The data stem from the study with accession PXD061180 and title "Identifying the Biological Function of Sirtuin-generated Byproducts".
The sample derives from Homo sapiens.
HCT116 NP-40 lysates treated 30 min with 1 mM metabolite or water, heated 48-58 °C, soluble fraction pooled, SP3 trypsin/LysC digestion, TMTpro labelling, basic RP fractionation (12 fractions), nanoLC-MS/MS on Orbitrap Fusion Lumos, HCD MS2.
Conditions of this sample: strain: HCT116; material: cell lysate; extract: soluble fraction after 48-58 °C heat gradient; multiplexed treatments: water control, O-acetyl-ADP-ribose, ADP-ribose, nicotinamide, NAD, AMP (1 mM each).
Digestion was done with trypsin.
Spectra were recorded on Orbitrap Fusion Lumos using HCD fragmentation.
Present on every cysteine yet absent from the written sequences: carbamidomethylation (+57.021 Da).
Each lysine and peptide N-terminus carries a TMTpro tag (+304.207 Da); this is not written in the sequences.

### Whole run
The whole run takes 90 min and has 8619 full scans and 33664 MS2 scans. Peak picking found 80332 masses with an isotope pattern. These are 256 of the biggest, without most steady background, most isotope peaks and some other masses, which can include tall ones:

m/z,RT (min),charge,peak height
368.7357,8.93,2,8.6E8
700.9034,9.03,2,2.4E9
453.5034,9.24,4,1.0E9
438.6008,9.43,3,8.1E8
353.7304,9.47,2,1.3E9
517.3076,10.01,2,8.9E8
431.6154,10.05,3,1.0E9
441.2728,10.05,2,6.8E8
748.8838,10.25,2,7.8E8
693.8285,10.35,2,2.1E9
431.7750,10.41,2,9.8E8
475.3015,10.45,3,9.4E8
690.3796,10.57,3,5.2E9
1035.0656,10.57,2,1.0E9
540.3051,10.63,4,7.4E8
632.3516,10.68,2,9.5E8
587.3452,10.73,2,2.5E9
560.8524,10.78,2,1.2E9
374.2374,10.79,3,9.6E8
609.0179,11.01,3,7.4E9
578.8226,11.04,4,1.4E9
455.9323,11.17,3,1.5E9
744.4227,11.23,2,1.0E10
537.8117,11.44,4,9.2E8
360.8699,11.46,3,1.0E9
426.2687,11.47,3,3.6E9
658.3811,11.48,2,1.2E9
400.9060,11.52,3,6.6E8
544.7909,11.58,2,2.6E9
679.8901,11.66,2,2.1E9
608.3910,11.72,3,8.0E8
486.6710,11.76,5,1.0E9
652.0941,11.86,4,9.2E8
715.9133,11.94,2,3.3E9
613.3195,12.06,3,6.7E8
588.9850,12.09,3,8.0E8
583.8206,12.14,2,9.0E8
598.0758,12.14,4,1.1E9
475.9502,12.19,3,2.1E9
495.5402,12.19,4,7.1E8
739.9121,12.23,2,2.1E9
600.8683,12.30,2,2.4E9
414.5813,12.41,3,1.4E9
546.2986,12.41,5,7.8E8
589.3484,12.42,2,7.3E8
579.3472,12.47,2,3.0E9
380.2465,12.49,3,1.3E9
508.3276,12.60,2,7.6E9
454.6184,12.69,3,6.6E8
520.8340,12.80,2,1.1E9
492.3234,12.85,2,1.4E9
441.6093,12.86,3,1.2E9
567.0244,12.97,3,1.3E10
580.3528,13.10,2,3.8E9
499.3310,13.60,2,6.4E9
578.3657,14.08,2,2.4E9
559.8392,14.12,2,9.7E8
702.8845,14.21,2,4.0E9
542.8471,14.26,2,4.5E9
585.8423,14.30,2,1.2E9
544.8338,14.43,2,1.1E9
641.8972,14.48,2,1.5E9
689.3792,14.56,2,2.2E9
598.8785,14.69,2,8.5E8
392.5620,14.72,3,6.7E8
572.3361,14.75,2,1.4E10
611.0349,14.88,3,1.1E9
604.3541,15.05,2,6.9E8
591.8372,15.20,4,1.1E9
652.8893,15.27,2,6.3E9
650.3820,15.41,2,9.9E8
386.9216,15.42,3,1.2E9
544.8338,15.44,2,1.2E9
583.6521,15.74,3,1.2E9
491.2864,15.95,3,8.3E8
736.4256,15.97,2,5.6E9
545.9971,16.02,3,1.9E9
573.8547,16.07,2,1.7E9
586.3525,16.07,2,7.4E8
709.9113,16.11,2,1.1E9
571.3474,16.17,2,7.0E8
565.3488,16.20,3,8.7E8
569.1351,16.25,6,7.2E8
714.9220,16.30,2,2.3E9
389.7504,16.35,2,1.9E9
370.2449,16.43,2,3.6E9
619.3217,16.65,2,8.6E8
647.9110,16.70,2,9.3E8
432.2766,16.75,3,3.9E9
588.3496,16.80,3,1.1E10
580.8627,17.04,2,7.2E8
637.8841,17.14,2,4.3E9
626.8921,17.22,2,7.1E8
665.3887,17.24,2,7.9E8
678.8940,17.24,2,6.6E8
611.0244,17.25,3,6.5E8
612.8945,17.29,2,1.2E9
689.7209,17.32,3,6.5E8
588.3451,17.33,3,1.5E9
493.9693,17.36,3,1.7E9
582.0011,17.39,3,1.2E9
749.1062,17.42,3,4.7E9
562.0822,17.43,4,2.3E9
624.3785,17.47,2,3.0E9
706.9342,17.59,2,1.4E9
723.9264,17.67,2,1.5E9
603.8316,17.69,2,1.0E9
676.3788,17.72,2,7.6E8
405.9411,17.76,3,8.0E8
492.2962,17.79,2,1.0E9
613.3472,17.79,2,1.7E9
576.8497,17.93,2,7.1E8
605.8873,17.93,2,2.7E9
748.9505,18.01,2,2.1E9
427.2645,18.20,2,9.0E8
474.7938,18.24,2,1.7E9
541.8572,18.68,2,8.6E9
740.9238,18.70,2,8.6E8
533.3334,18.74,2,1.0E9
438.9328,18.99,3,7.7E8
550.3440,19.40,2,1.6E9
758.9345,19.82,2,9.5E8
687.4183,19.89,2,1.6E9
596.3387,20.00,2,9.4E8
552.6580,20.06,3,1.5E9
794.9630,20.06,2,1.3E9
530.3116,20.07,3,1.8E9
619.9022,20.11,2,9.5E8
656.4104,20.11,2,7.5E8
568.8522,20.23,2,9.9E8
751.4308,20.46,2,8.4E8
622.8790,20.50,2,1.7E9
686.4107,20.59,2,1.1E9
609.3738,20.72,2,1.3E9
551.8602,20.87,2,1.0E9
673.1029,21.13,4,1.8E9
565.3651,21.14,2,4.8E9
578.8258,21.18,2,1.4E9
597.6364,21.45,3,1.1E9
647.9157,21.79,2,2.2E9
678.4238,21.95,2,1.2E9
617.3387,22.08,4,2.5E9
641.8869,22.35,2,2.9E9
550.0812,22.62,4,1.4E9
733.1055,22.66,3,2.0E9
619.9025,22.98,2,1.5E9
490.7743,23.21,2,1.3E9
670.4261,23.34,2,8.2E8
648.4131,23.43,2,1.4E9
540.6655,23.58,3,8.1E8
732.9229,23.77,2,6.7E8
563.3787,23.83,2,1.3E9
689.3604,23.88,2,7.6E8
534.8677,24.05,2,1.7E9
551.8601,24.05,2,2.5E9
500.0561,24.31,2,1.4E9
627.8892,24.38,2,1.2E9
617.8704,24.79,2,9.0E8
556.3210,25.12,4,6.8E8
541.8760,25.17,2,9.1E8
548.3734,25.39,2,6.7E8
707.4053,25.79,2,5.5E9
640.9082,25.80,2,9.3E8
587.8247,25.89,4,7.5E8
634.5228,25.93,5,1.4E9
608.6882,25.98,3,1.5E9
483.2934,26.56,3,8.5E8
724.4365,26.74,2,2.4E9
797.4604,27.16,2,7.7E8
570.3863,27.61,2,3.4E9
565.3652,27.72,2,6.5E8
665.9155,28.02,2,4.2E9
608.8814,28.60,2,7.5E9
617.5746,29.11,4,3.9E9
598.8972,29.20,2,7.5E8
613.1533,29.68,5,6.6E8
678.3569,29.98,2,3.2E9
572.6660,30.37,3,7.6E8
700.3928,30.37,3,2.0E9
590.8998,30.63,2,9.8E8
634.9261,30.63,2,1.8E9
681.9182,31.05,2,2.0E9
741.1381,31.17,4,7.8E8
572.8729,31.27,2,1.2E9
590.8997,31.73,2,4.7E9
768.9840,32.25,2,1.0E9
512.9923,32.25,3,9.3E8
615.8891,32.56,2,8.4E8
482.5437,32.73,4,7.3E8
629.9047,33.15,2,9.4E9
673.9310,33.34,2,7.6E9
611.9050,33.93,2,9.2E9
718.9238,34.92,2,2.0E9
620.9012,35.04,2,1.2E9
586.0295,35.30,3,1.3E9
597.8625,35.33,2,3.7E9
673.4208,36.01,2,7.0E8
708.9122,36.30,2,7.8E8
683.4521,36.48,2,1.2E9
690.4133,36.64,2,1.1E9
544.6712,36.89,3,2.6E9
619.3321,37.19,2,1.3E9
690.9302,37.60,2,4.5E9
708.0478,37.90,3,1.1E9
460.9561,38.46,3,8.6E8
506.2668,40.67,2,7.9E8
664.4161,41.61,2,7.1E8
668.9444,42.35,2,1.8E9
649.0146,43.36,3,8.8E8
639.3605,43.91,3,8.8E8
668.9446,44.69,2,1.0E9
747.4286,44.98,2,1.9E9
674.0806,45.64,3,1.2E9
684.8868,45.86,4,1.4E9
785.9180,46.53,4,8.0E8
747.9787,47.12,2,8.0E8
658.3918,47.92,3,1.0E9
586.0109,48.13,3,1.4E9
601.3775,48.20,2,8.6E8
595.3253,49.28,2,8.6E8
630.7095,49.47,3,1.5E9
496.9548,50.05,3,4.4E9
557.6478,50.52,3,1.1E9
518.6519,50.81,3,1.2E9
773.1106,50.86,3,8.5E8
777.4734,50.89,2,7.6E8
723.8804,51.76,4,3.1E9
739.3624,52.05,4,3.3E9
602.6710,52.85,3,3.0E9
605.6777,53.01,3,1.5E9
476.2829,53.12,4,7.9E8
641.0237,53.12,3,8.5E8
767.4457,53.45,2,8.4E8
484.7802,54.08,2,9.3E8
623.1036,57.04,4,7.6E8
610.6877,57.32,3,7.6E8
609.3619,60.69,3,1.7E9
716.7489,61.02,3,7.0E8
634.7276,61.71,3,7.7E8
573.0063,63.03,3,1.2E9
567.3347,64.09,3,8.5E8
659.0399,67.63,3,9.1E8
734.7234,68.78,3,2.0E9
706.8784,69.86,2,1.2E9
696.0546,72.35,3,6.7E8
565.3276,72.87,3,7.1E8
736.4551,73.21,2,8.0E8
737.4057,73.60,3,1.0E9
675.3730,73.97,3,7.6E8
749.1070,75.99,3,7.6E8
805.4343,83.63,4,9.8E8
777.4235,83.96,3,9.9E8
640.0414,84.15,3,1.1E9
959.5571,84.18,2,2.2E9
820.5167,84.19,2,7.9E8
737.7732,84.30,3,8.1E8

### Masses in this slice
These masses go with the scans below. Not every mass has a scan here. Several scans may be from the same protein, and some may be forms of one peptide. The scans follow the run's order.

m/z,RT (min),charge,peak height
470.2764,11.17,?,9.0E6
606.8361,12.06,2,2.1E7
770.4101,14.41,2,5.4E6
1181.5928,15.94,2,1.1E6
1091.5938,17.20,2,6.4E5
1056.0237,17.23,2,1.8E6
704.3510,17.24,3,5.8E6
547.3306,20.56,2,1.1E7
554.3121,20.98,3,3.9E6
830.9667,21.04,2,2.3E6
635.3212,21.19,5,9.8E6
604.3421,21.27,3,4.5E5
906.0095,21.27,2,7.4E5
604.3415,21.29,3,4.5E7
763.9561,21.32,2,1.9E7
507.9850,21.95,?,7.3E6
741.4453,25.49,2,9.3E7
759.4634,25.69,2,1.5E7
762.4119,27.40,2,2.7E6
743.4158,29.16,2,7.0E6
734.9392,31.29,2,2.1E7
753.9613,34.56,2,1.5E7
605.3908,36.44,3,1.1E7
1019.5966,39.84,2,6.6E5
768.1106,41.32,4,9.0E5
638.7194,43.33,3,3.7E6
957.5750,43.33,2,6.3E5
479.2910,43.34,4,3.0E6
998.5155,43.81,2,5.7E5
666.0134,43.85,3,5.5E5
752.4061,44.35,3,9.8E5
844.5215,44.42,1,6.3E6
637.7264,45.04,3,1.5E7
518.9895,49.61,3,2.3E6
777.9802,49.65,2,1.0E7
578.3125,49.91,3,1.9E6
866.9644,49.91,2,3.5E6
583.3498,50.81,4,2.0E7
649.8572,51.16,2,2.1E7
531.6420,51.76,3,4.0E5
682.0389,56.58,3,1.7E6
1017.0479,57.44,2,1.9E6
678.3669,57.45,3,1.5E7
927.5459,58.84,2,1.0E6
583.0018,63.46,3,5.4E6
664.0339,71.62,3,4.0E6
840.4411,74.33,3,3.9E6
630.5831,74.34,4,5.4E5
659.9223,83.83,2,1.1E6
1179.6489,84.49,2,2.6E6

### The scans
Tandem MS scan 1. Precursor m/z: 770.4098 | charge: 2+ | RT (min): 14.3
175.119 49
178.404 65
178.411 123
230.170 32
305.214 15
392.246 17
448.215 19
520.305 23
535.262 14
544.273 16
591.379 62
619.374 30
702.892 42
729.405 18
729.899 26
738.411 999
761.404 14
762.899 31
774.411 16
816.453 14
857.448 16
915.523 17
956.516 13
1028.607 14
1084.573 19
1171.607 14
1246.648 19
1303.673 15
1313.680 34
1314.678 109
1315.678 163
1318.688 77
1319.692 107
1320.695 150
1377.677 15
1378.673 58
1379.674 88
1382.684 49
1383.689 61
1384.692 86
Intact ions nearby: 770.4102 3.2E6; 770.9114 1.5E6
Peak identities: 175.12 = y1 | 448.22 = y4 | 774.41 = y7 | 392.25 = b1 | 520.31 = b2 | 619.37 = b3 | 544.27 = y5-NH3 | 857.45 = y8-CH4SO | 956.52 = y9-CH4SO | 1084.57 = y10-CH4SO | 816.45 = b5-CH4SO | 915.52 = b6-CH4SO | 1028.61 = b7-CH4SO | 591.38 = a3 | 738.41 = precursor-CH4SO^2 | 761.40 = precursor-H2O^2 | 305.21 = whole tag
Assignment: SQVM(ox)NVIGSER
Est. probability: 0.90
Source protein: Dedicator of cytokinesis protein 1 (DOCK1, Q14185)

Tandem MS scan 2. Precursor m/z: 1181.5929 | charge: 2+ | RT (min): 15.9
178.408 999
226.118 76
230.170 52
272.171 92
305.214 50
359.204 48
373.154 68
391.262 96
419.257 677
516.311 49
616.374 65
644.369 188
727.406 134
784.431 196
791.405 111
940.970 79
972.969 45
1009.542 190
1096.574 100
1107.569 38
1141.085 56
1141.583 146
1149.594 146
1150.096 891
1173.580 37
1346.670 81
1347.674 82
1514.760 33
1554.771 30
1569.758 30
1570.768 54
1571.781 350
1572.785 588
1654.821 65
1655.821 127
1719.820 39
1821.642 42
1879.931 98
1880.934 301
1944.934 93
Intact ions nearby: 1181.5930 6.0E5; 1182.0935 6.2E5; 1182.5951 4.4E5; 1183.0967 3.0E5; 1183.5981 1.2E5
Peak identities: 272.17 = y2 | 359.20 = y3 | 784.43 = y8 | 1009.54 = y10 | 1096.57 = y11 | 1346.67 = y13 | 1571.78 = y15 | 419.26 = b1 | 516.31 = b2 | 644.37 = b3 | 791.41 = b4 | 1654.82 = y16-CH4SO | 1879.93 = y18-CH4SO | 727.41 = b4-CH4SO | 1514.76 = b11-CH4SO | 391.26 = a1 | 616.37 = a3 | 1149.59 = precursor-CH4SO^2 | 373.15 = int(PQM(ox)) | 305.21 = whole tag | 1347.67 = y13 M+1 | 1572.79 = y15 M+1 | 1655.82 = y16-CH4SO M+1
Assignment: NPQM(ox)PQYSSPQPGSALSPR
Est. probability: 0.99
Source protein: AT-rich interactive domain-containing protein 1A (ARID1A, O14497)

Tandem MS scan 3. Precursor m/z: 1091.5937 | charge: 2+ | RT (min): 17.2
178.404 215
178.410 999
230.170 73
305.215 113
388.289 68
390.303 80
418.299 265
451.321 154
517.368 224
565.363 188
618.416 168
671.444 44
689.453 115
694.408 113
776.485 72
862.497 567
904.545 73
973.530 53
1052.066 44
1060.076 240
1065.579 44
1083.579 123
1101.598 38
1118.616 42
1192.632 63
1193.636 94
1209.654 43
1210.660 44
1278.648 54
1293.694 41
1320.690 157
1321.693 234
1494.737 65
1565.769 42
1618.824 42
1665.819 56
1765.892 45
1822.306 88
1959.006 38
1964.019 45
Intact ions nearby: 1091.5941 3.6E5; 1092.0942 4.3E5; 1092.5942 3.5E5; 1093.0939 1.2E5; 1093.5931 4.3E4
Peak identities: 451.32 = y1 | 565.36 = y2 | 694.41 = y3 | 862.50 = y5 | 1118.62 = y7 | 1278.65 = y8 | 1665.82 = y12 | 418.30 = b1 | 517.37 = b2 | 618.42 = b3 | 689.45 = b4 | 776.49 = b5 | 904.55 = b6 | 1192.63 = b8 | 1320.69 = b9 | 973.53 = y6-NH3 | 1101.60 = y7-NH3 | 671.44 = b4-H2O | 390.30 = a1 | 305.22 = whole tag | 1321.69 = b9 M+1
Assignment: LVTASQCQQPAENK
Est. probability: 0.99
Source protein: Adenylyl cyclase-associated protein 1 (CAP1, Q01518)

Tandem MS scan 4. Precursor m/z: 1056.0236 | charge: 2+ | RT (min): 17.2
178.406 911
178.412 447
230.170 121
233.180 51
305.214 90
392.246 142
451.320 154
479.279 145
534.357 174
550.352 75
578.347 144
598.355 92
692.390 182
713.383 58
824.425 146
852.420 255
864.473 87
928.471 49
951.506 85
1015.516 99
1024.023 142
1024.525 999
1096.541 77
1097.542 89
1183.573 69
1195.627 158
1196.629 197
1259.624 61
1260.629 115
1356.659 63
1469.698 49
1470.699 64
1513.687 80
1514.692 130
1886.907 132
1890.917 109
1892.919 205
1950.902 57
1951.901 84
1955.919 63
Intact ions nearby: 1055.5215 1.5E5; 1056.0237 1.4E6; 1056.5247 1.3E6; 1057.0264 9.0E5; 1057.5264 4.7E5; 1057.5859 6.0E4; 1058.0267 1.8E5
Peak identities: 451.32 = y1 | 598.36 = y2 | 713.38 = y3 | 928.47 = y5 | 1259.62 = y8 | 392.25 = b1 | 479.28 = b2 | 578.35 = b3 | 692.39 = b4 | 852.42 = b5 | 1096.54 = b7 | 1183.57 = b8 | 1513.69 = b11 | 534.36 = y2-CH4SO | 864.47 = y5-CH4SO | 951.51 = y6-CH4SO | 1195.63 = y8-CH4SO | 1469.70 = y10-CH4SO | 550.35 = a3 | 824.43 = a5 | 1024.02 = precursor-CH4SO^2 | 305.21 = whole tag | 1097.54 = b7 M+1 | 1196.63 = y8-CH4SO M+1 | 1470.70 = y10-CH4SO M+1 | 1514.69 = b11 M+1
Assignment: SSVNCPFSSQDM(ox)K
Est. probability: 0.99
Source protein: ATP-dependent RNA helicase A (DHX9, Q08211)

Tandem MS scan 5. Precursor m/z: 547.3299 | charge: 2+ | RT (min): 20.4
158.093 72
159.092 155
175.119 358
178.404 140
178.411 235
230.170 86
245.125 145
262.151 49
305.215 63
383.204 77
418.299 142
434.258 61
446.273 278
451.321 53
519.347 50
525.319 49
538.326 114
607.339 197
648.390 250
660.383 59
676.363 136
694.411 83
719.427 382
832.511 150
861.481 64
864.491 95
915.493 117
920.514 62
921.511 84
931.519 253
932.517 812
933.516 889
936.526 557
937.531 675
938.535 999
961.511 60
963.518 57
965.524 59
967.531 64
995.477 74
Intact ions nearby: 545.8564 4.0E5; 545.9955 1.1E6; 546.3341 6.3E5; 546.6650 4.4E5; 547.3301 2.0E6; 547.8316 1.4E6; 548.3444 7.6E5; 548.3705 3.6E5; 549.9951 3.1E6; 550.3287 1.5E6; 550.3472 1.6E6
Peak identities: 175.12 = y1 | 262.15 = y2 | 446.27 = y4 | 676.36 = y6 | 418.30 = b1 | 519.35 = b2 | 648.39 = b3 | 719.43 = b4 | 832.51 = b5 | 158.09 = y1-NH3 | 245.13 = y2-NH3 | 538.33 = precursor-H2O^2 | 305.22 = whole tag
Assignment: ITEALSR
Est. probability: 0.99
Source protein: D-2-hydroxyglutarate dehydrogenase, mitochondrial (D2HGDH, Q8N465)

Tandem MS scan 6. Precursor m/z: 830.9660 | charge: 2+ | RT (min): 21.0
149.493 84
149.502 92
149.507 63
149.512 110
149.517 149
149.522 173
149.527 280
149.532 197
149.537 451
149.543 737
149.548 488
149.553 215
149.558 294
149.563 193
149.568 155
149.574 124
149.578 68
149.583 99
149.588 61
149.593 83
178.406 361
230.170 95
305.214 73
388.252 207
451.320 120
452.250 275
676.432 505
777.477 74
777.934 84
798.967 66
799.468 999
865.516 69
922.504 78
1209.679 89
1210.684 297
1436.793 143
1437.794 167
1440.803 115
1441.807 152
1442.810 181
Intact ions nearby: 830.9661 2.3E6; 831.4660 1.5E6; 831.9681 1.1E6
Peak identities: 451.32 = y1 | 676.43 = y4 | 777.48 = y5 | 1209.68 = y9 | 452.25 = b1 | 798.97 = precursor-CH4SO^2 | 305.21 = whole tag
Assignment: M(ox)PTFSTPGAK
Est. probability: 0.90
Source protein: Neuroblast differentiation-associated protein AHNAK (AHNAK, Q09666)

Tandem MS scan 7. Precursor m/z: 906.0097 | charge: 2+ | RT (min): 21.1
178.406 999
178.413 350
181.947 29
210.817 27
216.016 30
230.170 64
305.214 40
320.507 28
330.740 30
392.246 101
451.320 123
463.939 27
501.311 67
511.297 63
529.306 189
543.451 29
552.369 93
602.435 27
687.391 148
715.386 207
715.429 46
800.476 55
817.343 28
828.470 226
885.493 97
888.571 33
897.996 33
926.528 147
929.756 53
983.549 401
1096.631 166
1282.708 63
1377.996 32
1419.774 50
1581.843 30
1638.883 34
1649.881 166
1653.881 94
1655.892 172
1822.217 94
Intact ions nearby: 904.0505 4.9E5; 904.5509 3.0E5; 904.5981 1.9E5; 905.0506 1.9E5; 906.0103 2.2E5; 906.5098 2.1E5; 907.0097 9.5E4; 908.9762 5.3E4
Peak identities: 451.32 = y1 | 552.37 = y2 | 715.43 = y3 | 926.53 = y5 | 983.55 = y6 | 1096.63 = y7 | 1282.71 = y8 | 1419.77 = y9 | 392.25 = b1 | 529.31 = b2 | 715.39 = b3 | 828.47 = b4 | 885.49 = b5 | 511.30 = b2-H2O | 501.31 = a2 | 687.39 = a3 | 800.48 = a4 | 305.21 = whole tag
Assignment: SHWLGPNYTK
Est. probability: 0.99
Source protein: AMP deaminase 2 (AMPD2, Q01433)

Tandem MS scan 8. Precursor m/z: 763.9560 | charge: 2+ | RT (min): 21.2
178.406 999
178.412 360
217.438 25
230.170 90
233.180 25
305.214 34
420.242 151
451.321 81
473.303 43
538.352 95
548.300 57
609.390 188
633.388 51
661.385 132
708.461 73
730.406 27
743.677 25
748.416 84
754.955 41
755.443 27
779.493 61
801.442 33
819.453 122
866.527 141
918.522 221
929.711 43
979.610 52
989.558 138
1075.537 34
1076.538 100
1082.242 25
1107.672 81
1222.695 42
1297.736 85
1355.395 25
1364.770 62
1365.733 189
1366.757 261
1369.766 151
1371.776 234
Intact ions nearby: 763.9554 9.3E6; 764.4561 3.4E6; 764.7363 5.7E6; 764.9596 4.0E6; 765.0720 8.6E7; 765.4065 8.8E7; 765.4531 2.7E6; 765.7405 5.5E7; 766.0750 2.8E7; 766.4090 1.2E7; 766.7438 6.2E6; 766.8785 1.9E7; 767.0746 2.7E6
Peak identities: 451.32 = y1 | 538.35 = y2 | 609.39 = y3 | 708.46 = y4 | 779.49 = y5 | 866.53 = y6 | 979.61 = y7 | 1107.67 = y8 | 420.24 = b1 | 548.30 = b2 | 661.39 = b3 | 748.42 = b4 | 819.45 = b5 | 918.52 = b6 | 989.56 = b7 | 730.41 = b4-H2O | 801.44 = b5-H2O | 633.39 = a3 | 754.96 = precursor-H2O^2 | 755.44 = precursor-NH3^2 | 305.21 = whole tag
Assignment: DQLSAVASK
Est. probability: 0.99
Source protein: COMM domain-containing protein 9 (COMMD9, Q9P000)

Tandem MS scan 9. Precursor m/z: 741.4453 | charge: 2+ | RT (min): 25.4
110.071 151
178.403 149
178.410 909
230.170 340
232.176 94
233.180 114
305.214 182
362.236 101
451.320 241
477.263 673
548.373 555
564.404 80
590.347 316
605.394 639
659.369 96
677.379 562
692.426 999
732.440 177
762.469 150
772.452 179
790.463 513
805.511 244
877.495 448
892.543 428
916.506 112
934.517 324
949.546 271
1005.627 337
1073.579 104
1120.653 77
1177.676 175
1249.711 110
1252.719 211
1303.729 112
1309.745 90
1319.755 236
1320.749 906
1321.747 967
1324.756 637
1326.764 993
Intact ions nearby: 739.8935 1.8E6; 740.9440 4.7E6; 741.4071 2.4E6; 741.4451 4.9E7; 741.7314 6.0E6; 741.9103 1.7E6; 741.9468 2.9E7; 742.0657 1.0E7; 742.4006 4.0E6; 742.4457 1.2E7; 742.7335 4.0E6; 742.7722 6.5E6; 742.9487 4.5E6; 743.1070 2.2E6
Peak identities: 451.32 = y1 | 548.37 = y2 | 605.39 = y3 | 692.43 = y4 | 805.51 = y5 | 892.54 = y6 | 1005.63 = y7 | 1120.65 = y8 | 362.24 = b1 | 477.26 = b2 | 590.35 = b3 | 677.38 = b4 | 790.46 = b5 | 877.50 = b6 | 934.52 = b7 | 659.37 = b4-H2O | 772.45 = b5-H2O | 916.51 = b7-H2O | 762.47 = a5 | 732.44 = precursor-H2O^2 | 305.21 = whole tag
Assignment: GDISISGPK
Est. probability: 0.99
Source protein: Neuroblast differentiation-associated protein AHNAK (AHNAK, Q09666)

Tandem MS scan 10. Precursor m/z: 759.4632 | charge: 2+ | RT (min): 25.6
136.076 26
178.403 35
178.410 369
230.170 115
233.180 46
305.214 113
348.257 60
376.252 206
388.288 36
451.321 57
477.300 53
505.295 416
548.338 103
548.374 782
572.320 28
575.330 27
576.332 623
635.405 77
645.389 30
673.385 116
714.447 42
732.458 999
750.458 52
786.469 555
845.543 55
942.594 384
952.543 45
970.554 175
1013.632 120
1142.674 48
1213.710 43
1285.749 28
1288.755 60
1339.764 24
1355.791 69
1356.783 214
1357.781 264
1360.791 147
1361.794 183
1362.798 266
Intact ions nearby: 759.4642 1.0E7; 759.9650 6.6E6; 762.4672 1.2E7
Peak identities: 451.32 = y1 | 548.37 = y2 | 635.41 = y3 | 732.46 = y4 | 845.54 = y5 | 942.59 = y6 | 1013.63 = y7 | 1142.67 = y8 | 376.25 = b1 | 505.30 = b2 | 576.33 = b3 | 673.39 = b4 | 786.47 = b5 | 970.55 = b7 | 714.45 = y4-H2O | 952.54 = b7-H2O | 348.26 = a1 | 477.30 = a2 | 548.34 = a3 | 645.39 = a4 | 750.46 = precursor-H2O^2 | 305.21 = whole tag
Assignment: AEAPLPSPK
Est. probability: 0.99
Source protein: Neuroblast differentiation-associated protein AHNAK (AHNAK, Q09666)

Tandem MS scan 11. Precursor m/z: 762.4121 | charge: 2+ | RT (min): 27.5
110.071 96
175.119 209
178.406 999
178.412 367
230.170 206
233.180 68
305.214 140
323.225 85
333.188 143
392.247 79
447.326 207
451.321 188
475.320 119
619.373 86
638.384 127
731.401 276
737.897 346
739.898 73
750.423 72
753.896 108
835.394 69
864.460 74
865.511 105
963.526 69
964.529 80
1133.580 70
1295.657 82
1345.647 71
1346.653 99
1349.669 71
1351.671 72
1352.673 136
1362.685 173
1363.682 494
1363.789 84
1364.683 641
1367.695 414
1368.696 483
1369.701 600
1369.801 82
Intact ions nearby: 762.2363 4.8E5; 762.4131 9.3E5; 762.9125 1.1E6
Compared with scan 1, this peptide measures about 16.00 Da lighter. Shared peaks include scan 1's b1, b3 and y1.
Peak identities: 175.12 = y1 | 392.25 = b1 | 619.37 = b3 | 864.46 = b5 | 963.53 = b6 | 753.90 = precursor-NH3^2 | 305.21 = whole tag | 964.53 = b6 M+1
Assignment: SQVMNVIGSER
Est. probability: 0.90
Source protein: Dedicator of cytokinesis protein 1 (DOCK1, Q14185)

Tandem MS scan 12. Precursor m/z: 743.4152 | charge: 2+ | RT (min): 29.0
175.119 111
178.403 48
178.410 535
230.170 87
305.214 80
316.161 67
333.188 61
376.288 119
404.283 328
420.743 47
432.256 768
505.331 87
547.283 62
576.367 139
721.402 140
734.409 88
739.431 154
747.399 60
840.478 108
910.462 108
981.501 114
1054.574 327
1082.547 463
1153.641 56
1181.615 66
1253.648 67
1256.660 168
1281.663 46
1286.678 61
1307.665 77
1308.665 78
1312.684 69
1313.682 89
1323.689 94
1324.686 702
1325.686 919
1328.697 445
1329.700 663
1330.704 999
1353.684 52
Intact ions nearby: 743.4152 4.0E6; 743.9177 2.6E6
Peak identities: 175.12 = y1 | 333.19 = y3 | 432.26 = y4 | 547.28 = y5 | 747.40 = y7 | 910.46 = y8 | 981.50 = y9 | 1082.55 = y10 | 404.28 = b1 | 505.33 = b2 | 576.37 = b3 | 739.43 = b4 | 840.48 = b5 | 1054.57 = b7 | 1153.64 = b8 | 316.16 = y3-NH3 | 376.29 = a1 | 734.41 = precursor-H2O^2 | 305.21 = whole tag
Assignment: VTAYTVDVTGR
Est. probability: 0.99
Source protein: Neuroblast differentiation-associated protein AHNAK (AHNAK, Q09666)

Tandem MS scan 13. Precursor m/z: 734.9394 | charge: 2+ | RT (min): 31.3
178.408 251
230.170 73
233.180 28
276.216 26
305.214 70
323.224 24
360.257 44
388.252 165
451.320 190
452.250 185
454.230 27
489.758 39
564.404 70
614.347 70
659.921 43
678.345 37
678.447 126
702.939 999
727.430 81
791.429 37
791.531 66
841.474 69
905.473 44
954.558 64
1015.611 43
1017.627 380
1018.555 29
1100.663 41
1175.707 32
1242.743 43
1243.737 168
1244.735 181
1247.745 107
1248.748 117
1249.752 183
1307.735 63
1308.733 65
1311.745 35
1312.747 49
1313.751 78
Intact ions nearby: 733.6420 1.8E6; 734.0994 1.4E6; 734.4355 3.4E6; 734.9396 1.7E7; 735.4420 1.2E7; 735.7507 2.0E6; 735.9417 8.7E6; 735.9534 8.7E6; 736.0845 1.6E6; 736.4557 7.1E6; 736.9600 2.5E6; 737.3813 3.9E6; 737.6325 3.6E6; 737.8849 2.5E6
Peak identities: 451.32 = y1 | 564.40 = y2 | 678.45 = y3 | 791.53 = y4 | 1017.63 = y6 | 452.25 = b1 | 678.35 = b3 | 791.43 = b4 | 905.47 = b5 | 1018.56 = b6 | 614.35 = b3-CH4SO | 727.43 = b4-CH4SO | 841.47 = b5-CH4SO | 954.56 = b6-CH4SO | 702.94 = precursor-CH4SO^2 | 454.23 = int(PEIN) | 305.21 = whole tag
Assignment: M(ox)PEINIK
Est. probability: 0.99
Source protein: Neuroblast differentiation-associated protein AHNAK (AHNAK, Q09666)

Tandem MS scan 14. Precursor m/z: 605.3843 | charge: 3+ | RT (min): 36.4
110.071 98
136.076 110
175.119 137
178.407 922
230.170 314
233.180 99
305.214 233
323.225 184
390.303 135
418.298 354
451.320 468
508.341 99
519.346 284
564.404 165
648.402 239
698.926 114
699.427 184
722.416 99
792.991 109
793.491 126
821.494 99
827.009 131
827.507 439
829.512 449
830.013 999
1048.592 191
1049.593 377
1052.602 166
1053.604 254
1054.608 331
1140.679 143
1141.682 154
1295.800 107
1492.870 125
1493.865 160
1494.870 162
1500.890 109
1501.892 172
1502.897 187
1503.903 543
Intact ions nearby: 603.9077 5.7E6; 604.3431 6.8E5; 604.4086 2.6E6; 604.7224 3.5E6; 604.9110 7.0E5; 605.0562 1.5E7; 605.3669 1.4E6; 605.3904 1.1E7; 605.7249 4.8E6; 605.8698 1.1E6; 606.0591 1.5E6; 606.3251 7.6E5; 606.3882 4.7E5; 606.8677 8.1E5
Peak identities: 451.32 = y1 | 1295.80 = y5 | 648.40 = y5^2 | 698.93 = y6^2 | 418.30 = b1 | 519.35 = b2 | 390.30 = a1 | 305.21 = whole tag | 699.43 = y6^2 M+1
Assignment: LTPEWKK
Est. probability: 0.95
Source protein: Protein disulfide-isomerase A6 (PDIA6, Q15084)

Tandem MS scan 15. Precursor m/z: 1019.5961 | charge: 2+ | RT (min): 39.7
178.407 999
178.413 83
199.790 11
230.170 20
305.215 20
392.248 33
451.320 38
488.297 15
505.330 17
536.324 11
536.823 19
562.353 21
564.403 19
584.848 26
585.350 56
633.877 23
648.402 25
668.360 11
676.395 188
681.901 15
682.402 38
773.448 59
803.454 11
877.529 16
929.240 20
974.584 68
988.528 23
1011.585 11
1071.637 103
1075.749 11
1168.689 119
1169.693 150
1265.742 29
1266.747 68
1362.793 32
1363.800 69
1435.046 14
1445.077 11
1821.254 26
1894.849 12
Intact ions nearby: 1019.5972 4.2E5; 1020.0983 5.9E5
Peak identities: 451.32 = y1 | 564.40 = y2 | 877.53 = y5 | 974.58 = y6 | 1071.64 = y7 | 536.32 = y7^2 | 1168.69 = y8 | 584.85 = y8^2 | 1265.74 = y9 | 1362.79 = y10 | 681.90 = y10^2 | 392.25 = b1 | 505.33 = b2 | 562.35 = b3 | 676.40 = b4 | 773.45 = b5 | 648.40 = a4 | 305.22 = whole tag | 1169.69 = y8 M+1
Assignment: SLGNPPPPPPSELK
Est. probability: 0.99
Source protein: AT-rich interactive domain-containing protein 1A (ARID1A, O14497)

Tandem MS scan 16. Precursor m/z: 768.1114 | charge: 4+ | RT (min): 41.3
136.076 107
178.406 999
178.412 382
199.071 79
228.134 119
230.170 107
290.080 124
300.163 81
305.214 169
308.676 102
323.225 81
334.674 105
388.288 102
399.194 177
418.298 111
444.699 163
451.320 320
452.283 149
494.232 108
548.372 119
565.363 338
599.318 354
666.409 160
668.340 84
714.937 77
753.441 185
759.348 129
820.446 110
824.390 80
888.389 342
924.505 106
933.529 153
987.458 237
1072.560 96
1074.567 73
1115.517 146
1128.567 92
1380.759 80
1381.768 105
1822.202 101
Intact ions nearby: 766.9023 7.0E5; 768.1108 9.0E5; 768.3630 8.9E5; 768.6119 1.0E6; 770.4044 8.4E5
Peak identities: 451.32 = y1 | 565.36 = y2 | 666.41 = y3 | 753.44 = y4 | 924.51 = y6 | 1128.57 = y8 | 452.28 = b1 | 599.32 = b2 | 759.35 = b3 | 888.39 = b4 | 987.46 = b5 | 1115.52 = b6 | 824.39 = b4-CH4SO | 136.08 = imm. Y | 305.21 = whole tag
Assignment: FM(ox)CEVQVEGYNYTGM(ox)GNSTNK
Est. probability: 0.99
Source protein: ATP-dependent RNA helicase A (DHX9, Q08211)

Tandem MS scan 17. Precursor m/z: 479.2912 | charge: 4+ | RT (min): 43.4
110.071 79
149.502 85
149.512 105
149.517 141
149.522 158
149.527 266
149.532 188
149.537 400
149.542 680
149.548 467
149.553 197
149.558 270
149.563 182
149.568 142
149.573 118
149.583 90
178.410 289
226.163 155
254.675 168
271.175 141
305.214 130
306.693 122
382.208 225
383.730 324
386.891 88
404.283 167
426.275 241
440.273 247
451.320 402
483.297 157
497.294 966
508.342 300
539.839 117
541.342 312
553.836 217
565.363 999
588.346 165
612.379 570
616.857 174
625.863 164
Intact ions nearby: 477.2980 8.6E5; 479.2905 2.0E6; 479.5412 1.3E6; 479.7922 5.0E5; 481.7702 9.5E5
Peak identities: 451.32 = y1 | 226.16 = y1^2 | 508.34 = y2 | 254.68 = y2^2 | 565.36 = y3 | 404.28 = b1 | 541.34 = b2 | 271.18 = b2^2 | 612.38 = b3 | 306.69 = b3^2 | 383.73 = b5^2 | 440.27 = b6^2 | 497.29 = b7^2 | 553.84 = b8^2 | 625.86 = b10^2 | 588.35 = b9-H2O^2 | 616.86 = b10-H2O^2 | 382.21 = int(PGLN) | 110.07 = imm. H | 305.21 = whole tag
Assignment: VHAPGLNLSGVGGK
Est. probability: 0.99
Source protein: Neuroblast differentiation-associated protein AHNAK (AHNAK, Q09666)

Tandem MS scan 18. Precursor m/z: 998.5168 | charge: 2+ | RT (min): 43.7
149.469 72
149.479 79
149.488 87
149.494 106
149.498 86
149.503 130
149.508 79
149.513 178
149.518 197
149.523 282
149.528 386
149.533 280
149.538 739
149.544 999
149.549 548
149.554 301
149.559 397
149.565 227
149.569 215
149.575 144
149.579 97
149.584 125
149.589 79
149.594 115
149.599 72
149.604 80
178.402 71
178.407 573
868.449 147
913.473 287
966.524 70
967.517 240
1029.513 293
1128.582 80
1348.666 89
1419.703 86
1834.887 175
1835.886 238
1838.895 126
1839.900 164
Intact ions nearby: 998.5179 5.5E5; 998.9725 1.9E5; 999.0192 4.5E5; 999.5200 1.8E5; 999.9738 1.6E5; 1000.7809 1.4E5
Peak identities: 1029.51 = y9 | 1128.58 = y10 | 1348.67 = y12 | 1419.70 = y13 | 868.45 = b6 | 967.52 = b7
Assignment: SGQAGYVPCNILGEAR
Est. probability: 0.85
Source protein: Epidermal growth factor receptor kinase substrate 8-like protein 2 (EPS8L2, Q9H6S3)

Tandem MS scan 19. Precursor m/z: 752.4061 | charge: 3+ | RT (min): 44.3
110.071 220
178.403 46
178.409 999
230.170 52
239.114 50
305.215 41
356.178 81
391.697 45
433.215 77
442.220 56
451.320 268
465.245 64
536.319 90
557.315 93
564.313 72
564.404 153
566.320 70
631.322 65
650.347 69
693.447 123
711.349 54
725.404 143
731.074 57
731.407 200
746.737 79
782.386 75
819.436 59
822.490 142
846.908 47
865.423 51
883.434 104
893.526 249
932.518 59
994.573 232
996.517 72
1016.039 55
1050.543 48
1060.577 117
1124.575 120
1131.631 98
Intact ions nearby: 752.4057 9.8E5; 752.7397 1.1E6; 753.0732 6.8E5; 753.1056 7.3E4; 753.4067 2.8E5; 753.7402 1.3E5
Peak identities: 451.32 = y1 | 564.40 = y2 | 693.45 = y3 | 822.49 = y4 | 893.53 = y5 | 994.57 = y6 | 1131.63 = y7 | 566.32 = y7^2 | 465.25 = b1 | 564.31 = b2 | 711.35 = b3 | 782.39 = b4 | 883.43 = b5 | 996.52 = b6 | 1124.58 = b7 | 631.32 = b8^2 | 557.32 = y7-H2O^2 | 819.44 = b5-CH4SO | 865.42 = b5-H2O | 932.52 = b6-CH4SO | 1060.58 = b7-CH4SO | 536.32 = a2 | 731.07 = precursor-CH4SO^3 | 746.74 = precursor-NH3^3 | 239.11 = int(HT) | 110.07 = imm. H | 305.22 = whole tag
Assignment: CVM(ox)ATLQHTAEEIK
Est. probability: 0.99
Source protein: Exocyst complex component 2 (EXOC2, Q96KP1)

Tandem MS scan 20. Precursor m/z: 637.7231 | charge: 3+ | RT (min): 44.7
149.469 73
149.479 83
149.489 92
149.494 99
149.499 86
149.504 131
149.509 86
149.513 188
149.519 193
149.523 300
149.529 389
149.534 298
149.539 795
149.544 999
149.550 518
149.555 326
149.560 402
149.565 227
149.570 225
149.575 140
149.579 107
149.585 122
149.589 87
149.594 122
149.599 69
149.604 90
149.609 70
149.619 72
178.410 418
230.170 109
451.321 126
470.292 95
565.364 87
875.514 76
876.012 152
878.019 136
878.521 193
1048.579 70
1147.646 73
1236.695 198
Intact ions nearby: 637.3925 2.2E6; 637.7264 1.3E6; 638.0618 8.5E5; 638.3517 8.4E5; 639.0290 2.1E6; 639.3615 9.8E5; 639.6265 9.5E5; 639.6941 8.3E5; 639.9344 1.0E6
Peak identities: 451.32 = y1 | 565.36 = y2 | 470.29 = b3^2
Assignment: KSDFFINK
Est. probability: 0.90
Source protein: Probable E3 ubiquitin-protein ligase HERC4 (HERC4, Q5GLZ8)

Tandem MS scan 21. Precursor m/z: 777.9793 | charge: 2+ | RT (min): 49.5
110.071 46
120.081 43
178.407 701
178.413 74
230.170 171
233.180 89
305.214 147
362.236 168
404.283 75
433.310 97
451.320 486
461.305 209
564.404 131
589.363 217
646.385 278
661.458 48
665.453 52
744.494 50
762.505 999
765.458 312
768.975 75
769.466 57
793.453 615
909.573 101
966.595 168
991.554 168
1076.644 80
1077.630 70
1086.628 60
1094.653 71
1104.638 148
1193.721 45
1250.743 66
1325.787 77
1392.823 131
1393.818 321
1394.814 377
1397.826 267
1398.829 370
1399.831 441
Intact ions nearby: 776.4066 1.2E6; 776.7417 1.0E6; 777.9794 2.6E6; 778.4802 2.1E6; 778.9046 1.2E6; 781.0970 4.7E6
Peak identities: 451.32 = y1 | 564.40 = y2 | 665.45 = y3 | 762.51 = y4 | 909.57 = y5 | 966.60 = y6 | 1094.65 = y7 | 1193.72 = y8 | 362.24 = b1 | 461.31 = b2 | 589.36 = b3 | 646.39 = b4 | 793.45 = b5 | 991.55 = b7 | 1104.64 = b8 | 744.49 = y4-H2O | 1076.64 = y7-H2O | 1077.63 = y7-NH3 | 1086.63 = b8-H2O | 433.31 = a2 | 765.46 = a5 | 768.98 = precursor-H2O^2 | 769.47 = precursor-NH3^2 | 120.08 = imm. F | 305.21 = whole tag
Assignment: GVQGFPTIK
Est. probability: 0.99
Source protein: Protein disulfide-isomerase A6 (PDIA6, Q15084)

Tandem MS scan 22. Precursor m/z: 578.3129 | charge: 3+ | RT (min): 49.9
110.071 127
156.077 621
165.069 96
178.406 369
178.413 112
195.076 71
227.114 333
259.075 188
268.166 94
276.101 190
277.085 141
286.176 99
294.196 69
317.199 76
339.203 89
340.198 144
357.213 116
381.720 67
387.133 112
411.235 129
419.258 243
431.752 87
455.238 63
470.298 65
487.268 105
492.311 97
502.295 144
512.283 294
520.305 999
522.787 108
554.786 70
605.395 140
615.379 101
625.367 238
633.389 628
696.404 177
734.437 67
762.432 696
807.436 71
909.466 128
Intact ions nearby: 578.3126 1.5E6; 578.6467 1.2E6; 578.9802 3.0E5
Peak identities: 156.08 = y1 | 227.11 = y2 | 340.20 = y3 | 411.24 = y4 | 512.28 = y5 | 625.37 = y6 | 696.40 = y7 | 419.26 = b1 | 520.31 = b2 | 633.39 = b3 | 762.43 = b4 | 909.47 = b5 | 807.44 = y8-NH3 | 502.30 = b2-H2O | 615.38 = b3-H2O | 492.31 = a2 | 605.40 = a3 | 734.44 = a4 | 259.08 = int(EM(ox)-H2O) | 268.17 = int(AIT-H2O) | 276.10 = int(M(ox)Q) | 277.09 = int(EM(ox)) | 286.18 = int(AIT) | 357.21 = int(AITA) | 110.07 = imm. H
Assignment: NTIEM(ox)QAITALAH
Est. probability: 0.99
Source protein: GTP-binding protein 4 (GTPBP4, Q9BZE4)

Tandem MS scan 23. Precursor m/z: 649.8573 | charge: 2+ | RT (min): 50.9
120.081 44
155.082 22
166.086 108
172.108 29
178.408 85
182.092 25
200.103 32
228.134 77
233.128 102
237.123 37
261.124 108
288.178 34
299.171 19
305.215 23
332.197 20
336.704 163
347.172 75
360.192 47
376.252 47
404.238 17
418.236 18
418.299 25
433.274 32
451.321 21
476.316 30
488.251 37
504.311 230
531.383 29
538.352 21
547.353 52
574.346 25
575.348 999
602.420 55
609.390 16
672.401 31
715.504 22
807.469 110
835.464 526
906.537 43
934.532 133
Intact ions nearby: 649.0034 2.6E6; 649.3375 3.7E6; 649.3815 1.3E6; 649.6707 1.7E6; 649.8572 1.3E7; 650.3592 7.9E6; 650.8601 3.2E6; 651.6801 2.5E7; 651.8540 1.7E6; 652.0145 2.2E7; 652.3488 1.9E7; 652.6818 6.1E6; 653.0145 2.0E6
Peak identities: 166.09 = y1 | 237.12 = y2 | 376.25 = b1 | 433.27 = b2 | 504.31 = b3 | 575.35 = b4 | 672.40 = b5 | 835.46 = b6 | 934.53 = b7 | 347.17 = y3-H2O | 476.32 = a3 | 547.35 = a4 | 807.47 = a6 | 906.54 = a7 | 172.11 = int(QA-CO) | 200.10 = int(QA) | 228.13 = int(VQ) | 233.13 = int(PY-CO) | 261.12 = int(PY) | 299.17 = int(VQA) | 360.19 = int(PYV) | 488.25 = int(PYVQ) | 120.08 = imm. F | 305.22 = whole tag
Assignment: AGAAPYVQAF
Est. probability: 0.99
Source protein: Adenylyl cyclase-associated protein 1 (CAP1, Q01518)

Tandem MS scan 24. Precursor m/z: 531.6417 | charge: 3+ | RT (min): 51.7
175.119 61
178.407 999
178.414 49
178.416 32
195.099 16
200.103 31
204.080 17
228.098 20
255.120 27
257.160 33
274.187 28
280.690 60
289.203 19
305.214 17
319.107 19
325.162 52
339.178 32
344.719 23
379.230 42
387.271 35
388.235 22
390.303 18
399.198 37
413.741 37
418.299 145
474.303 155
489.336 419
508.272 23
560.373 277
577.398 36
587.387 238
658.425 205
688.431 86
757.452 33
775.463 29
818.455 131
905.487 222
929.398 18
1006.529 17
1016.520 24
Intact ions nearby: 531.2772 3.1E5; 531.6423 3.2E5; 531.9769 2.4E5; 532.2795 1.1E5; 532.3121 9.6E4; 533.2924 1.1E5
Peak identities: 175.12 = y1 | 274.19 = y2 | 387.27 = y3 | 474.30 = y4 | 587.39 = y5 | 658.43 = y6 | 818.46 = y7 | 905.49 = y8 | 418.30 = b1 | 489.34 = b2 | 560.37 = b3 | 688.43 = b4 | 775.46 = b5 | 1006.53 = b7 | 257.16 = y2-NH3 | 1016.52 = y9-NH3 | 508.27 = y9-H2O^2 | 757.45 = b5-H2O | 390.30 = a1 | 200.10 = int(AQ) | 319.11 = int(SCA) | 305.21 = whole tag
Assignment: LAAQSCALSLVR
Est. probability: 0.99
Source protein: ATP-dependent RNA helicase A (DHX9, Q08211)

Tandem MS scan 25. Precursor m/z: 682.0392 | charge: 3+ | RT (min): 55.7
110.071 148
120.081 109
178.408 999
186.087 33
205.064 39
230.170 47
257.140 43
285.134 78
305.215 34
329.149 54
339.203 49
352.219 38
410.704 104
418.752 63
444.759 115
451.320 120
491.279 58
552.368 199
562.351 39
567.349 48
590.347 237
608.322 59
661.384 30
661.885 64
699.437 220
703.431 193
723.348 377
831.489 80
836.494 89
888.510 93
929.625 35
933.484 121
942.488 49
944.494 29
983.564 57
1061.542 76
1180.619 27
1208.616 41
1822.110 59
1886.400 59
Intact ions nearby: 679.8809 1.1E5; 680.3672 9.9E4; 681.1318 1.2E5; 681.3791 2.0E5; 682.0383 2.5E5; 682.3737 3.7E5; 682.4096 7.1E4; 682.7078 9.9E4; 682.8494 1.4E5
Peak identities: 451.32 = y1 | 552.37 = y2 | 699.44 = y3 | 836.49 = y4 | 418.75 = y4^2 | 983.56 = y5 | 661.38 = y8^2 | 608.32 = b3 | 723.35 = b4 | 933.48 = b6 | 1061.54 = b7 | 1208.62 = b8 | 1180.62 = a8 | 339.20 = int(PLQ) | 110.07 = imm. H | 120.08 = imm. F | 305.22 = whole tag
Assignment: STDDPLQFHFTK
Est. probability: 0.99
Source protein: AMP deaminase 2 (AMPD2, Q01433)

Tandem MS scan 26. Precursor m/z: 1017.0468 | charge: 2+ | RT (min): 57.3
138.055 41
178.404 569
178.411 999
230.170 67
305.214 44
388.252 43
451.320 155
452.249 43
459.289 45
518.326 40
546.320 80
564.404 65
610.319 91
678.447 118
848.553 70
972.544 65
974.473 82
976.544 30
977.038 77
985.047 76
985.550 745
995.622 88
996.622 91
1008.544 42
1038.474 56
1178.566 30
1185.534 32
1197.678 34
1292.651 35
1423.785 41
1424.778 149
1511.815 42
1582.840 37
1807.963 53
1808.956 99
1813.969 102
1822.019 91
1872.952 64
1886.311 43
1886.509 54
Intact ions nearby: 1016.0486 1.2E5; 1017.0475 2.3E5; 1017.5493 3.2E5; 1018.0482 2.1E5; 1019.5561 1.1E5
Peak identities: 451.32 = y1 | 564.40 = y2 | 678.45 = y3 | 848.55 = y5 | 995.62 = y6 | 1197.68 = y8 | 1423.79 = y10 | 452.25 = b1 | 610.32 = b3 | 1038.47 = b7 | 1185.53 = b8 | 459.29 = b2-CH4SO | 546.32 = b3-CH4SO | 974.47 = b7-CH4SO | 1178.57 = b9-CH4SO | 985.05 = precursor-CH4SO^2 | 1008.54 = precursor-NH3^2 | 305.21 = whole tag | 996.62 = y6 M+1
Assignment: M(ox)ASPESDFGINLK
Est. probability: 0.99
Source protein: Neuroblast differentiation-associated protein AHNAK (AHNAK, Q09666)

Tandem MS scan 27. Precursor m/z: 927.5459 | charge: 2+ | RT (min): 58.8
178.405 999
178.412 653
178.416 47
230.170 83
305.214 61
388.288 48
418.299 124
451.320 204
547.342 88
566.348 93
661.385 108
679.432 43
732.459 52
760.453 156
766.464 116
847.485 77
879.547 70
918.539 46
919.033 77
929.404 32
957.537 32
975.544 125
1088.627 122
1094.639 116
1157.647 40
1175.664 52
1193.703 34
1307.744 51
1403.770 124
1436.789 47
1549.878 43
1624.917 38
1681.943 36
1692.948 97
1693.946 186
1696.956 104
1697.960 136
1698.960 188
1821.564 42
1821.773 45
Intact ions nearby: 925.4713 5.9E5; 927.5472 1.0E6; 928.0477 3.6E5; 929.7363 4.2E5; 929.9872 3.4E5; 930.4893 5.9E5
Peak identities: 451.32 = y1 | 566.35 = y2 | 679.43 = y3 | 766.46 = y4 | 879.55 = y5 | 1094.64 = y7 | 1193.70 = y8 | 1307.74 = y9 | 1436.79 = y10 | 418.30 = b1 | 547.34 = b2 | 661.39 = b3 | 760.45 = b4 | 847.49 = b5 | 975.54 = b6 | 1088.63 = b7 | 1175.66 = b8 | 1403.77 = b10 | 957.54 = b6-H2O | 1157.65 = b8-H2O | 732.46 = a4 | 918.54 = precursor-H2O^2 | 919.03 = precursor-NH3^2 | 305.21 = whole tag
Assignment: LENVSQLSLDK
Est. probability: 0.99
Source protein: Poly(ADP-ribose) glycohydrolase (PARG, Q86W56)

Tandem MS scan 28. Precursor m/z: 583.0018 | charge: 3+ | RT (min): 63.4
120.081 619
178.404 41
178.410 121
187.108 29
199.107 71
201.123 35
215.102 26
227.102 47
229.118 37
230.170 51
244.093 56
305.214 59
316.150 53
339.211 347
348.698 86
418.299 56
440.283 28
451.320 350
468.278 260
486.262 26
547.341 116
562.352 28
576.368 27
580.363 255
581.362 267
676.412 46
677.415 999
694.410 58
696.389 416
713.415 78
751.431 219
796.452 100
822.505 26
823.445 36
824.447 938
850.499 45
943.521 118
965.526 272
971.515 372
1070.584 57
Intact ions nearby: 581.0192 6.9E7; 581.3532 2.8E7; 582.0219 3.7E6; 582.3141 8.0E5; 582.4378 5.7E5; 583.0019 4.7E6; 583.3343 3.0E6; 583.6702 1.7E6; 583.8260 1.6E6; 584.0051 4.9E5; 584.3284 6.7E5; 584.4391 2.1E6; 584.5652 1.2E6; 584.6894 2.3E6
Peak identities: 451.32 = y1 | 580.36 = y2 | 677.42 = y3 | 339.21 = y3^2 | 468.28 = b1 | 581.36 = b2 | 696.39 = b3 | 824.45 = b4 | 971.52 = b5 | 1070.58 = b6 | 562.35 = y2-H2O | 440.28 = a1 | 796.45 = a4 | 943.52 = a5 | 199.11 = int(PE-CO) | 201.12 = int(LD-CO) | 227.10 = int(PE) | 229.12 = int(LD) | 244.09 = int(DQ) | 120.08 = imm. F | 305.21 = whole tag
Assignment: YLDQFVPEK
Est. probability: 0.99
Source protein: Poly(ADP-ribose) glycohydrolase (PARG, Q86W56)

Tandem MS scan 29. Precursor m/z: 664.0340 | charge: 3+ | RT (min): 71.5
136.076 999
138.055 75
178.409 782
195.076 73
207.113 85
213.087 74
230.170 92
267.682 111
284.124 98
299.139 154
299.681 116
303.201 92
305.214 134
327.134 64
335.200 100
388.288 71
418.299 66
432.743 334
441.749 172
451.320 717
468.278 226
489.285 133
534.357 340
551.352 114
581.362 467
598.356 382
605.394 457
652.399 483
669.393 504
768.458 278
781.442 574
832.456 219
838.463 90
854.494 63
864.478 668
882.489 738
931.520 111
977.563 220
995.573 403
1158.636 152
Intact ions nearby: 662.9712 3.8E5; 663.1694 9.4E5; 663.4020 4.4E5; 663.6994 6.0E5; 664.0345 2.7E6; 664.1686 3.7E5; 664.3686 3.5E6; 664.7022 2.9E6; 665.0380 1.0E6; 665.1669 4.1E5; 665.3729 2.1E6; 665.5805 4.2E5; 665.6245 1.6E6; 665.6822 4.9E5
Peak identities: 451.32 = y1 | 598.36 = y2 | 299.68 = y2^2 | 669.39 = y3 | 335.20 = y3^2 | 832.46 = y4 | 468.28 = b1 | 581.36 = b2 | 652.40 = b3 | 781.44 = b4 | 882.49 = b5 | 995.57 = b6 | 1158.64 = b7 | 534.36 = y2-CH4SO | 267.68 = y2-CH4SO^2 | 605.39 = y3-CH4SO | 303.20 = y3-CH4SO^2 | 768.46 = y4-CH4SO | 931.52 = y5-CH4SO | 864.48 = b5-H2O | 977.56 = b6-H2O | 854.49 = a5 | 299.14 = int(YY-CO) | 327.13 = int(YY) | 136.08 = imm. Y | 305.21 = whole tag
Assignment: YLAETLYYAM(ox)K
Est. probability: 0.99
Source protein: Annexin A5 (ANXA5, P08758)

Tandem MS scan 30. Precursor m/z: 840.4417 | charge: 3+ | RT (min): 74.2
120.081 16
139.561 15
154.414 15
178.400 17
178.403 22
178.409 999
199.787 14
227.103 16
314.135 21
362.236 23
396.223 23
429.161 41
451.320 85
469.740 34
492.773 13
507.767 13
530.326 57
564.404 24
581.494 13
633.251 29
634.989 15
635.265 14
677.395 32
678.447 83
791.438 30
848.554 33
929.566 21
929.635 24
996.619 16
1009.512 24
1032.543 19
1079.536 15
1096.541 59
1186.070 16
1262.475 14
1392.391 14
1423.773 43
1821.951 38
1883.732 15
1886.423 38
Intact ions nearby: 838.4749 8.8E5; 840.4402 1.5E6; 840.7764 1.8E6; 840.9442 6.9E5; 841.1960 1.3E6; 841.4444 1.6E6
Compared with scan 26, the neutral mass is about 486.22 Da heavier. Recurring here: that scan's y1, y2, y3, y5 and y10. Moved by the same mass: that scan's b3 to 1096.54 (b8 here).
Peak identities: 451.32 = y1 | 564.40 = y2 | 678.45 = y3 | 848.55 = y5 | 1423.77 = y10 | 1079.54 = y17^2 | 362.24 = b1 | 530.33 = b3 | 677.40 = b4 | 791.44 = b5 | 1009.51 = b7 | 1096.54 = b8 | 1032.54 = b8-CH4SO | 314.14 = int(SPE) | 429.16 = int(PESD) | 633.25 = int(PESDFG) | 120.08 = imm. F
Assignment: GPAFNM(ox)ASPESDFGINLK
Est. probability: 0.99
Source protein: Neuroblast differentiation-associated protein AHNAK (AHNAK, Q09666)

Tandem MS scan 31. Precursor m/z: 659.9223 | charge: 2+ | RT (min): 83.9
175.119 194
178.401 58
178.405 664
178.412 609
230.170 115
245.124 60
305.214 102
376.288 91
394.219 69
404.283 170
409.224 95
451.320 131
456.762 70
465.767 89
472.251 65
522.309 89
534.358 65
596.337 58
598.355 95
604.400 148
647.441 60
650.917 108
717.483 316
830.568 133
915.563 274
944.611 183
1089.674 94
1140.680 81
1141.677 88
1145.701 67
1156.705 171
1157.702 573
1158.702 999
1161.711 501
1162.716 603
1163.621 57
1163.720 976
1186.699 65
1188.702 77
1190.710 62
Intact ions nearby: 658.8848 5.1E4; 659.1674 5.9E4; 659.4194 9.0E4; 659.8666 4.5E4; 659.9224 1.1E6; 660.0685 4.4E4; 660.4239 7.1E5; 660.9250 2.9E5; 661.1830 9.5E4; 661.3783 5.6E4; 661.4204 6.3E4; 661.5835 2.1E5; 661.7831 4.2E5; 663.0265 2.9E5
Peak identities: 175.12 = y1 | 915.56 = y8 | 404.28 = b1 | 604.40 = b3 | 717.48 = b4 | 830.57 = b5 | 944.61 = b6 | 245.12 = y2-NH3 | 472.25 = y4-NH3 | 376.29 = a1 | 650.92 = precursor-H2O^2 | 305.21 = whole tag
Assignment: VSLLLNLSR
Est. probability: 0.99
Source protein: Protein TANC2 (TANC2, Q9HCD6)

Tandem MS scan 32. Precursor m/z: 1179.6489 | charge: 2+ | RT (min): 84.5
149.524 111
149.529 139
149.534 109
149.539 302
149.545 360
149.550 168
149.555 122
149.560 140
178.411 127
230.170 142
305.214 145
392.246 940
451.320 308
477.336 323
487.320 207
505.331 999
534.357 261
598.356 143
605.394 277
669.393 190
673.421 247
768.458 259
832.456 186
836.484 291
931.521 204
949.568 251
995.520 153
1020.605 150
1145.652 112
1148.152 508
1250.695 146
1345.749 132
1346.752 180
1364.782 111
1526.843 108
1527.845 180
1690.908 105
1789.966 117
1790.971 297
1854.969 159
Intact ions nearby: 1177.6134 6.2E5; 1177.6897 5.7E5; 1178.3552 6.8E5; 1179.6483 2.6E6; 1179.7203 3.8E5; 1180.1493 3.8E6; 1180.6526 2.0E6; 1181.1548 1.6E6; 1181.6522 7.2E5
Against scan 29, this peptide measures about 368.20 Da heavier. Shared peaks include that scan's y1, y2, y3 and y4. Shifted by that mass: scan 29's b1 to 836.48 (b5 here), b2 to 949.57 (b6 here), b3 to 1020.61 (b7 here), b5 to 1250.70 (b9 here), b7 to 1526.84 (b11 here).
Peak identities: 451.32 = y1 | 598.36 = y2 | 669.39 = y3 | 832.46 = y4 | 995.52 = y5 | 392.25 = b1 | 505.33 = b2 | 673.42 = b4 | 836.48 = b5 | 949.57 = b6 | 1020.61 = b7 | 1250.70 = b9 | 1526.84 = b11 | 534.36 = y2-CH4SO | 605.39 = y3-CH4SO | 768.46 = y4-CH4SO | 931.52 = y5-CH4SO | 1145.65 = y7-CH4SO | 1789.97 = y13-CH4SO | 487.32 = b2-H2O | 477.34 = a2 | 305.21 = whole tag | 1527.85 = b11 M+1
Assignment: SIPAYLAETLYYAM(ox)K
Est. probability: 0.99
Source protein: Annexin A5 (ANXA5, P08758)

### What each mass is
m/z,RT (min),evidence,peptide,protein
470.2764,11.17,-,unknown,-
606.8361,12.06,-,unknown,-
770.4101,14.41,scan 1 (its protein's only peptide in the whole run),SQVM(ox)NVIGSER,DOCK1 (rests on one peptide)
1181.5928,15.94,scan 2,NPQM(ox)PQYSSPQPGSALSPR,ARID1A
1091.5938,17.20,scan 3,LVTASQCQQPAENK,CAP1
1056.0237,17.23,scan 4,SSVNCPFSSQDM(ox)K,DHX9
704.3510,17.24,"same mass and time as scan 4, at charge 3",SSVNCPFSSQDM(ox)K,DHX9
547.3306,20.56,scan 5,ITEALSR,D2HGDH
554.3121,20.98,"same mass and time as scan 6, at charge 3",M(ox)PTFSTPGAK,AHNAK
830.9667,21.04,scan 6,M(ox)PTFSTPGAK,AHNAK
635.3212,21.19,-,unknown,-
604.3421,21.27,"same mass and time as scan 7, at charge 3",SHWLGPNYTK,AMPD2
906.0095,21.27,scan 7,SHWLGPNYTK,AMPD2
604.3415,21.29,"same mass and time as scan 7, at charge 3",SHWLGPNYTK,AMPD2
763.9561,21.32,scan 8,DQLSAVASK,COMMD9
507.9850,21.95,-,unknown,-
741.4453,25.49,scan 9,GDISISGPK,AHNAK
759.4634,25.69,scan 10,AEAPLPSPK,AHNAK
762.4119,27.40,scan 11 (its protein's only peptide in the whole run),SQVMNVIGSER,DOCK1 (rests on one peptide)
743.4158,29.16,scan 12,VTAYTVDVTGR,AHNAK
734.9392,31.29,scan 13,M(ox)PEINIK,AHNAK
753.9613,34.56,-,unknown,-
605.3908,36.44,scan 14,LTPEWKK,PDIA6
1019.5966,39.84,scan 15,SLGNPPPPPPSELK,ARID1A
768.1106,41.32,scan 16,FM(ox)CEVQVEGYNYTGM(ox)GNSTNK,DHX9
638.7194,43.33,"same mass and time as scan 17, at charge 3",VHAPGLNLSGVGGK,AHNAK
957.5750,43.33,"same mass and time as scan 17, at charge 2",VHAPGLNLSGVGGK,AHNAK
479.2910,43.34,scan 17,VHAPGLNLSGVGGK,AHNAK
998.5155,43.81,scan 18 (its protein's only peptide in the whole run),SGQAGYVPCNILGEAR,EPS8L2 (rests on one peptide)
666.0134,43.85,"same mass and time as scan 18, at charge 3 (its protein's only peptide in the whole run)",SGQAGYVPCNILGEAR,EPS8L2 (rests on one peptide)
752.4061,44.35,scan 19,CVM(ox)ATLQHTAEEIK,EXOC2
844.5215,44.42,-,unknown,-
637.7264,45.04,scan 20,KSDFFINK,HERC4
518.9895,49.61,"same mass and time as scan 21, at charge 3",GVQGFPTIK,PDIA6
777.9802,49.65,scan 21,GVQGFPTIK,PDIA6
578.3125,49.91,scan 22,NTIEM(ox)QAITALAH,GTPBP4
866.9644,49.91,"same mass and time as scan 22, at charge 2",NTIEM(ox)QAITALAH,GTPBP4
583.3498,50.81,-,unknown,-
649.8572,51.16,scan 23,AGAAPYVQAF,CAP1
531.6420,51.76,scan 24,LAAQSCALSLVR,DHX9
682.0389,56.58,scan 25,STDDPLQFHFTK,AMPD2
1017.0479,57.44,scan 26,M(ox)ASPESDFGINLK,AHNAK
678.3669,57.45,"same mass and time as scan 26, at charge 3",M(ox)ASPESDFGINLK,AHNAK
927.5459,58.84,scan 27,LENVSQLSLDK,PARG
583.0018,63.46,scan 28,YLDQFVPEK,PARG
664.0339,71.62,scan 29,YLAETLYYAM(ox)K,ANXA5
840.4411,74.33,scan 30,GPAFNM(ox)ASPESDFGINLK,AHNAK
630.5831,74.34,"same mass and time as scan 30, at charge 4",GPAFNM(ox)ASPESDFGINLK,AHNAK
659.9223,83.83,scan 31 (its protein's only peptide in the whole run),VSLLLNLSR,TANC2 (rests on one peptide)
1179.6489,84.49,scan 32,SIPAYLAETLYYAM(ox)K,ANXA5

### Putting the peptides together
- Scans 2 and 15: 2 peptides of AT-rich interactive domain-containing protein 1A (ARID1A, O14497). These scans cover residues 12-25 and 756-774 of its 2285 residues.
- Scans 3 and 23: 2 peptides of Adenylyl cyclase-associated protein 1 (CAP1, Q01518). These scans cover residues 38-47 and 87-100 of its 475 residues.
- Scans 4, 16 and 24: 3 peptides of ATP-dependent RNA helicase A (DHX9, Q08211). These scans cover residues 34-54, 237-248 and 1025-1037 of its 1270 residues.
- Scans 6, 9, 10, 12, 13, 17, 26 and 30: 8 peptides of Neuroblast differentiation-associated protein AHNAK (AHNAK, Q09666). These scans cover residues 157-167, 633-642, 655-663, 4839-4845, 5104-5112, 5324-5337 and 5545-5562 of its 5890 residues.
- Scans 7 and 25: 2 peptides of AMP deaminase 2 (AMPD2, Q01433). These scans cover residues 708-719 and 759-768 of its 825 residues.
- Scans 14 and 21: 2 peptides of Protein disulfide-isomerase A6 (PDIA6, Q15084). These scans cover residues 61-67 and 94-102 of its 440 residues.
- Scans 27 and 28: 2 peptides of Poly(ADP-ribose) glycohydrolase (PARG, Q86W56). These scans cover residues 126-136 and 832-840 of its 976 residues.
- Scans 29 and 32: 2 peptides of Annexin A5 (ANXA5, P08758). These scans cover residues 246-260 of its 320 residues.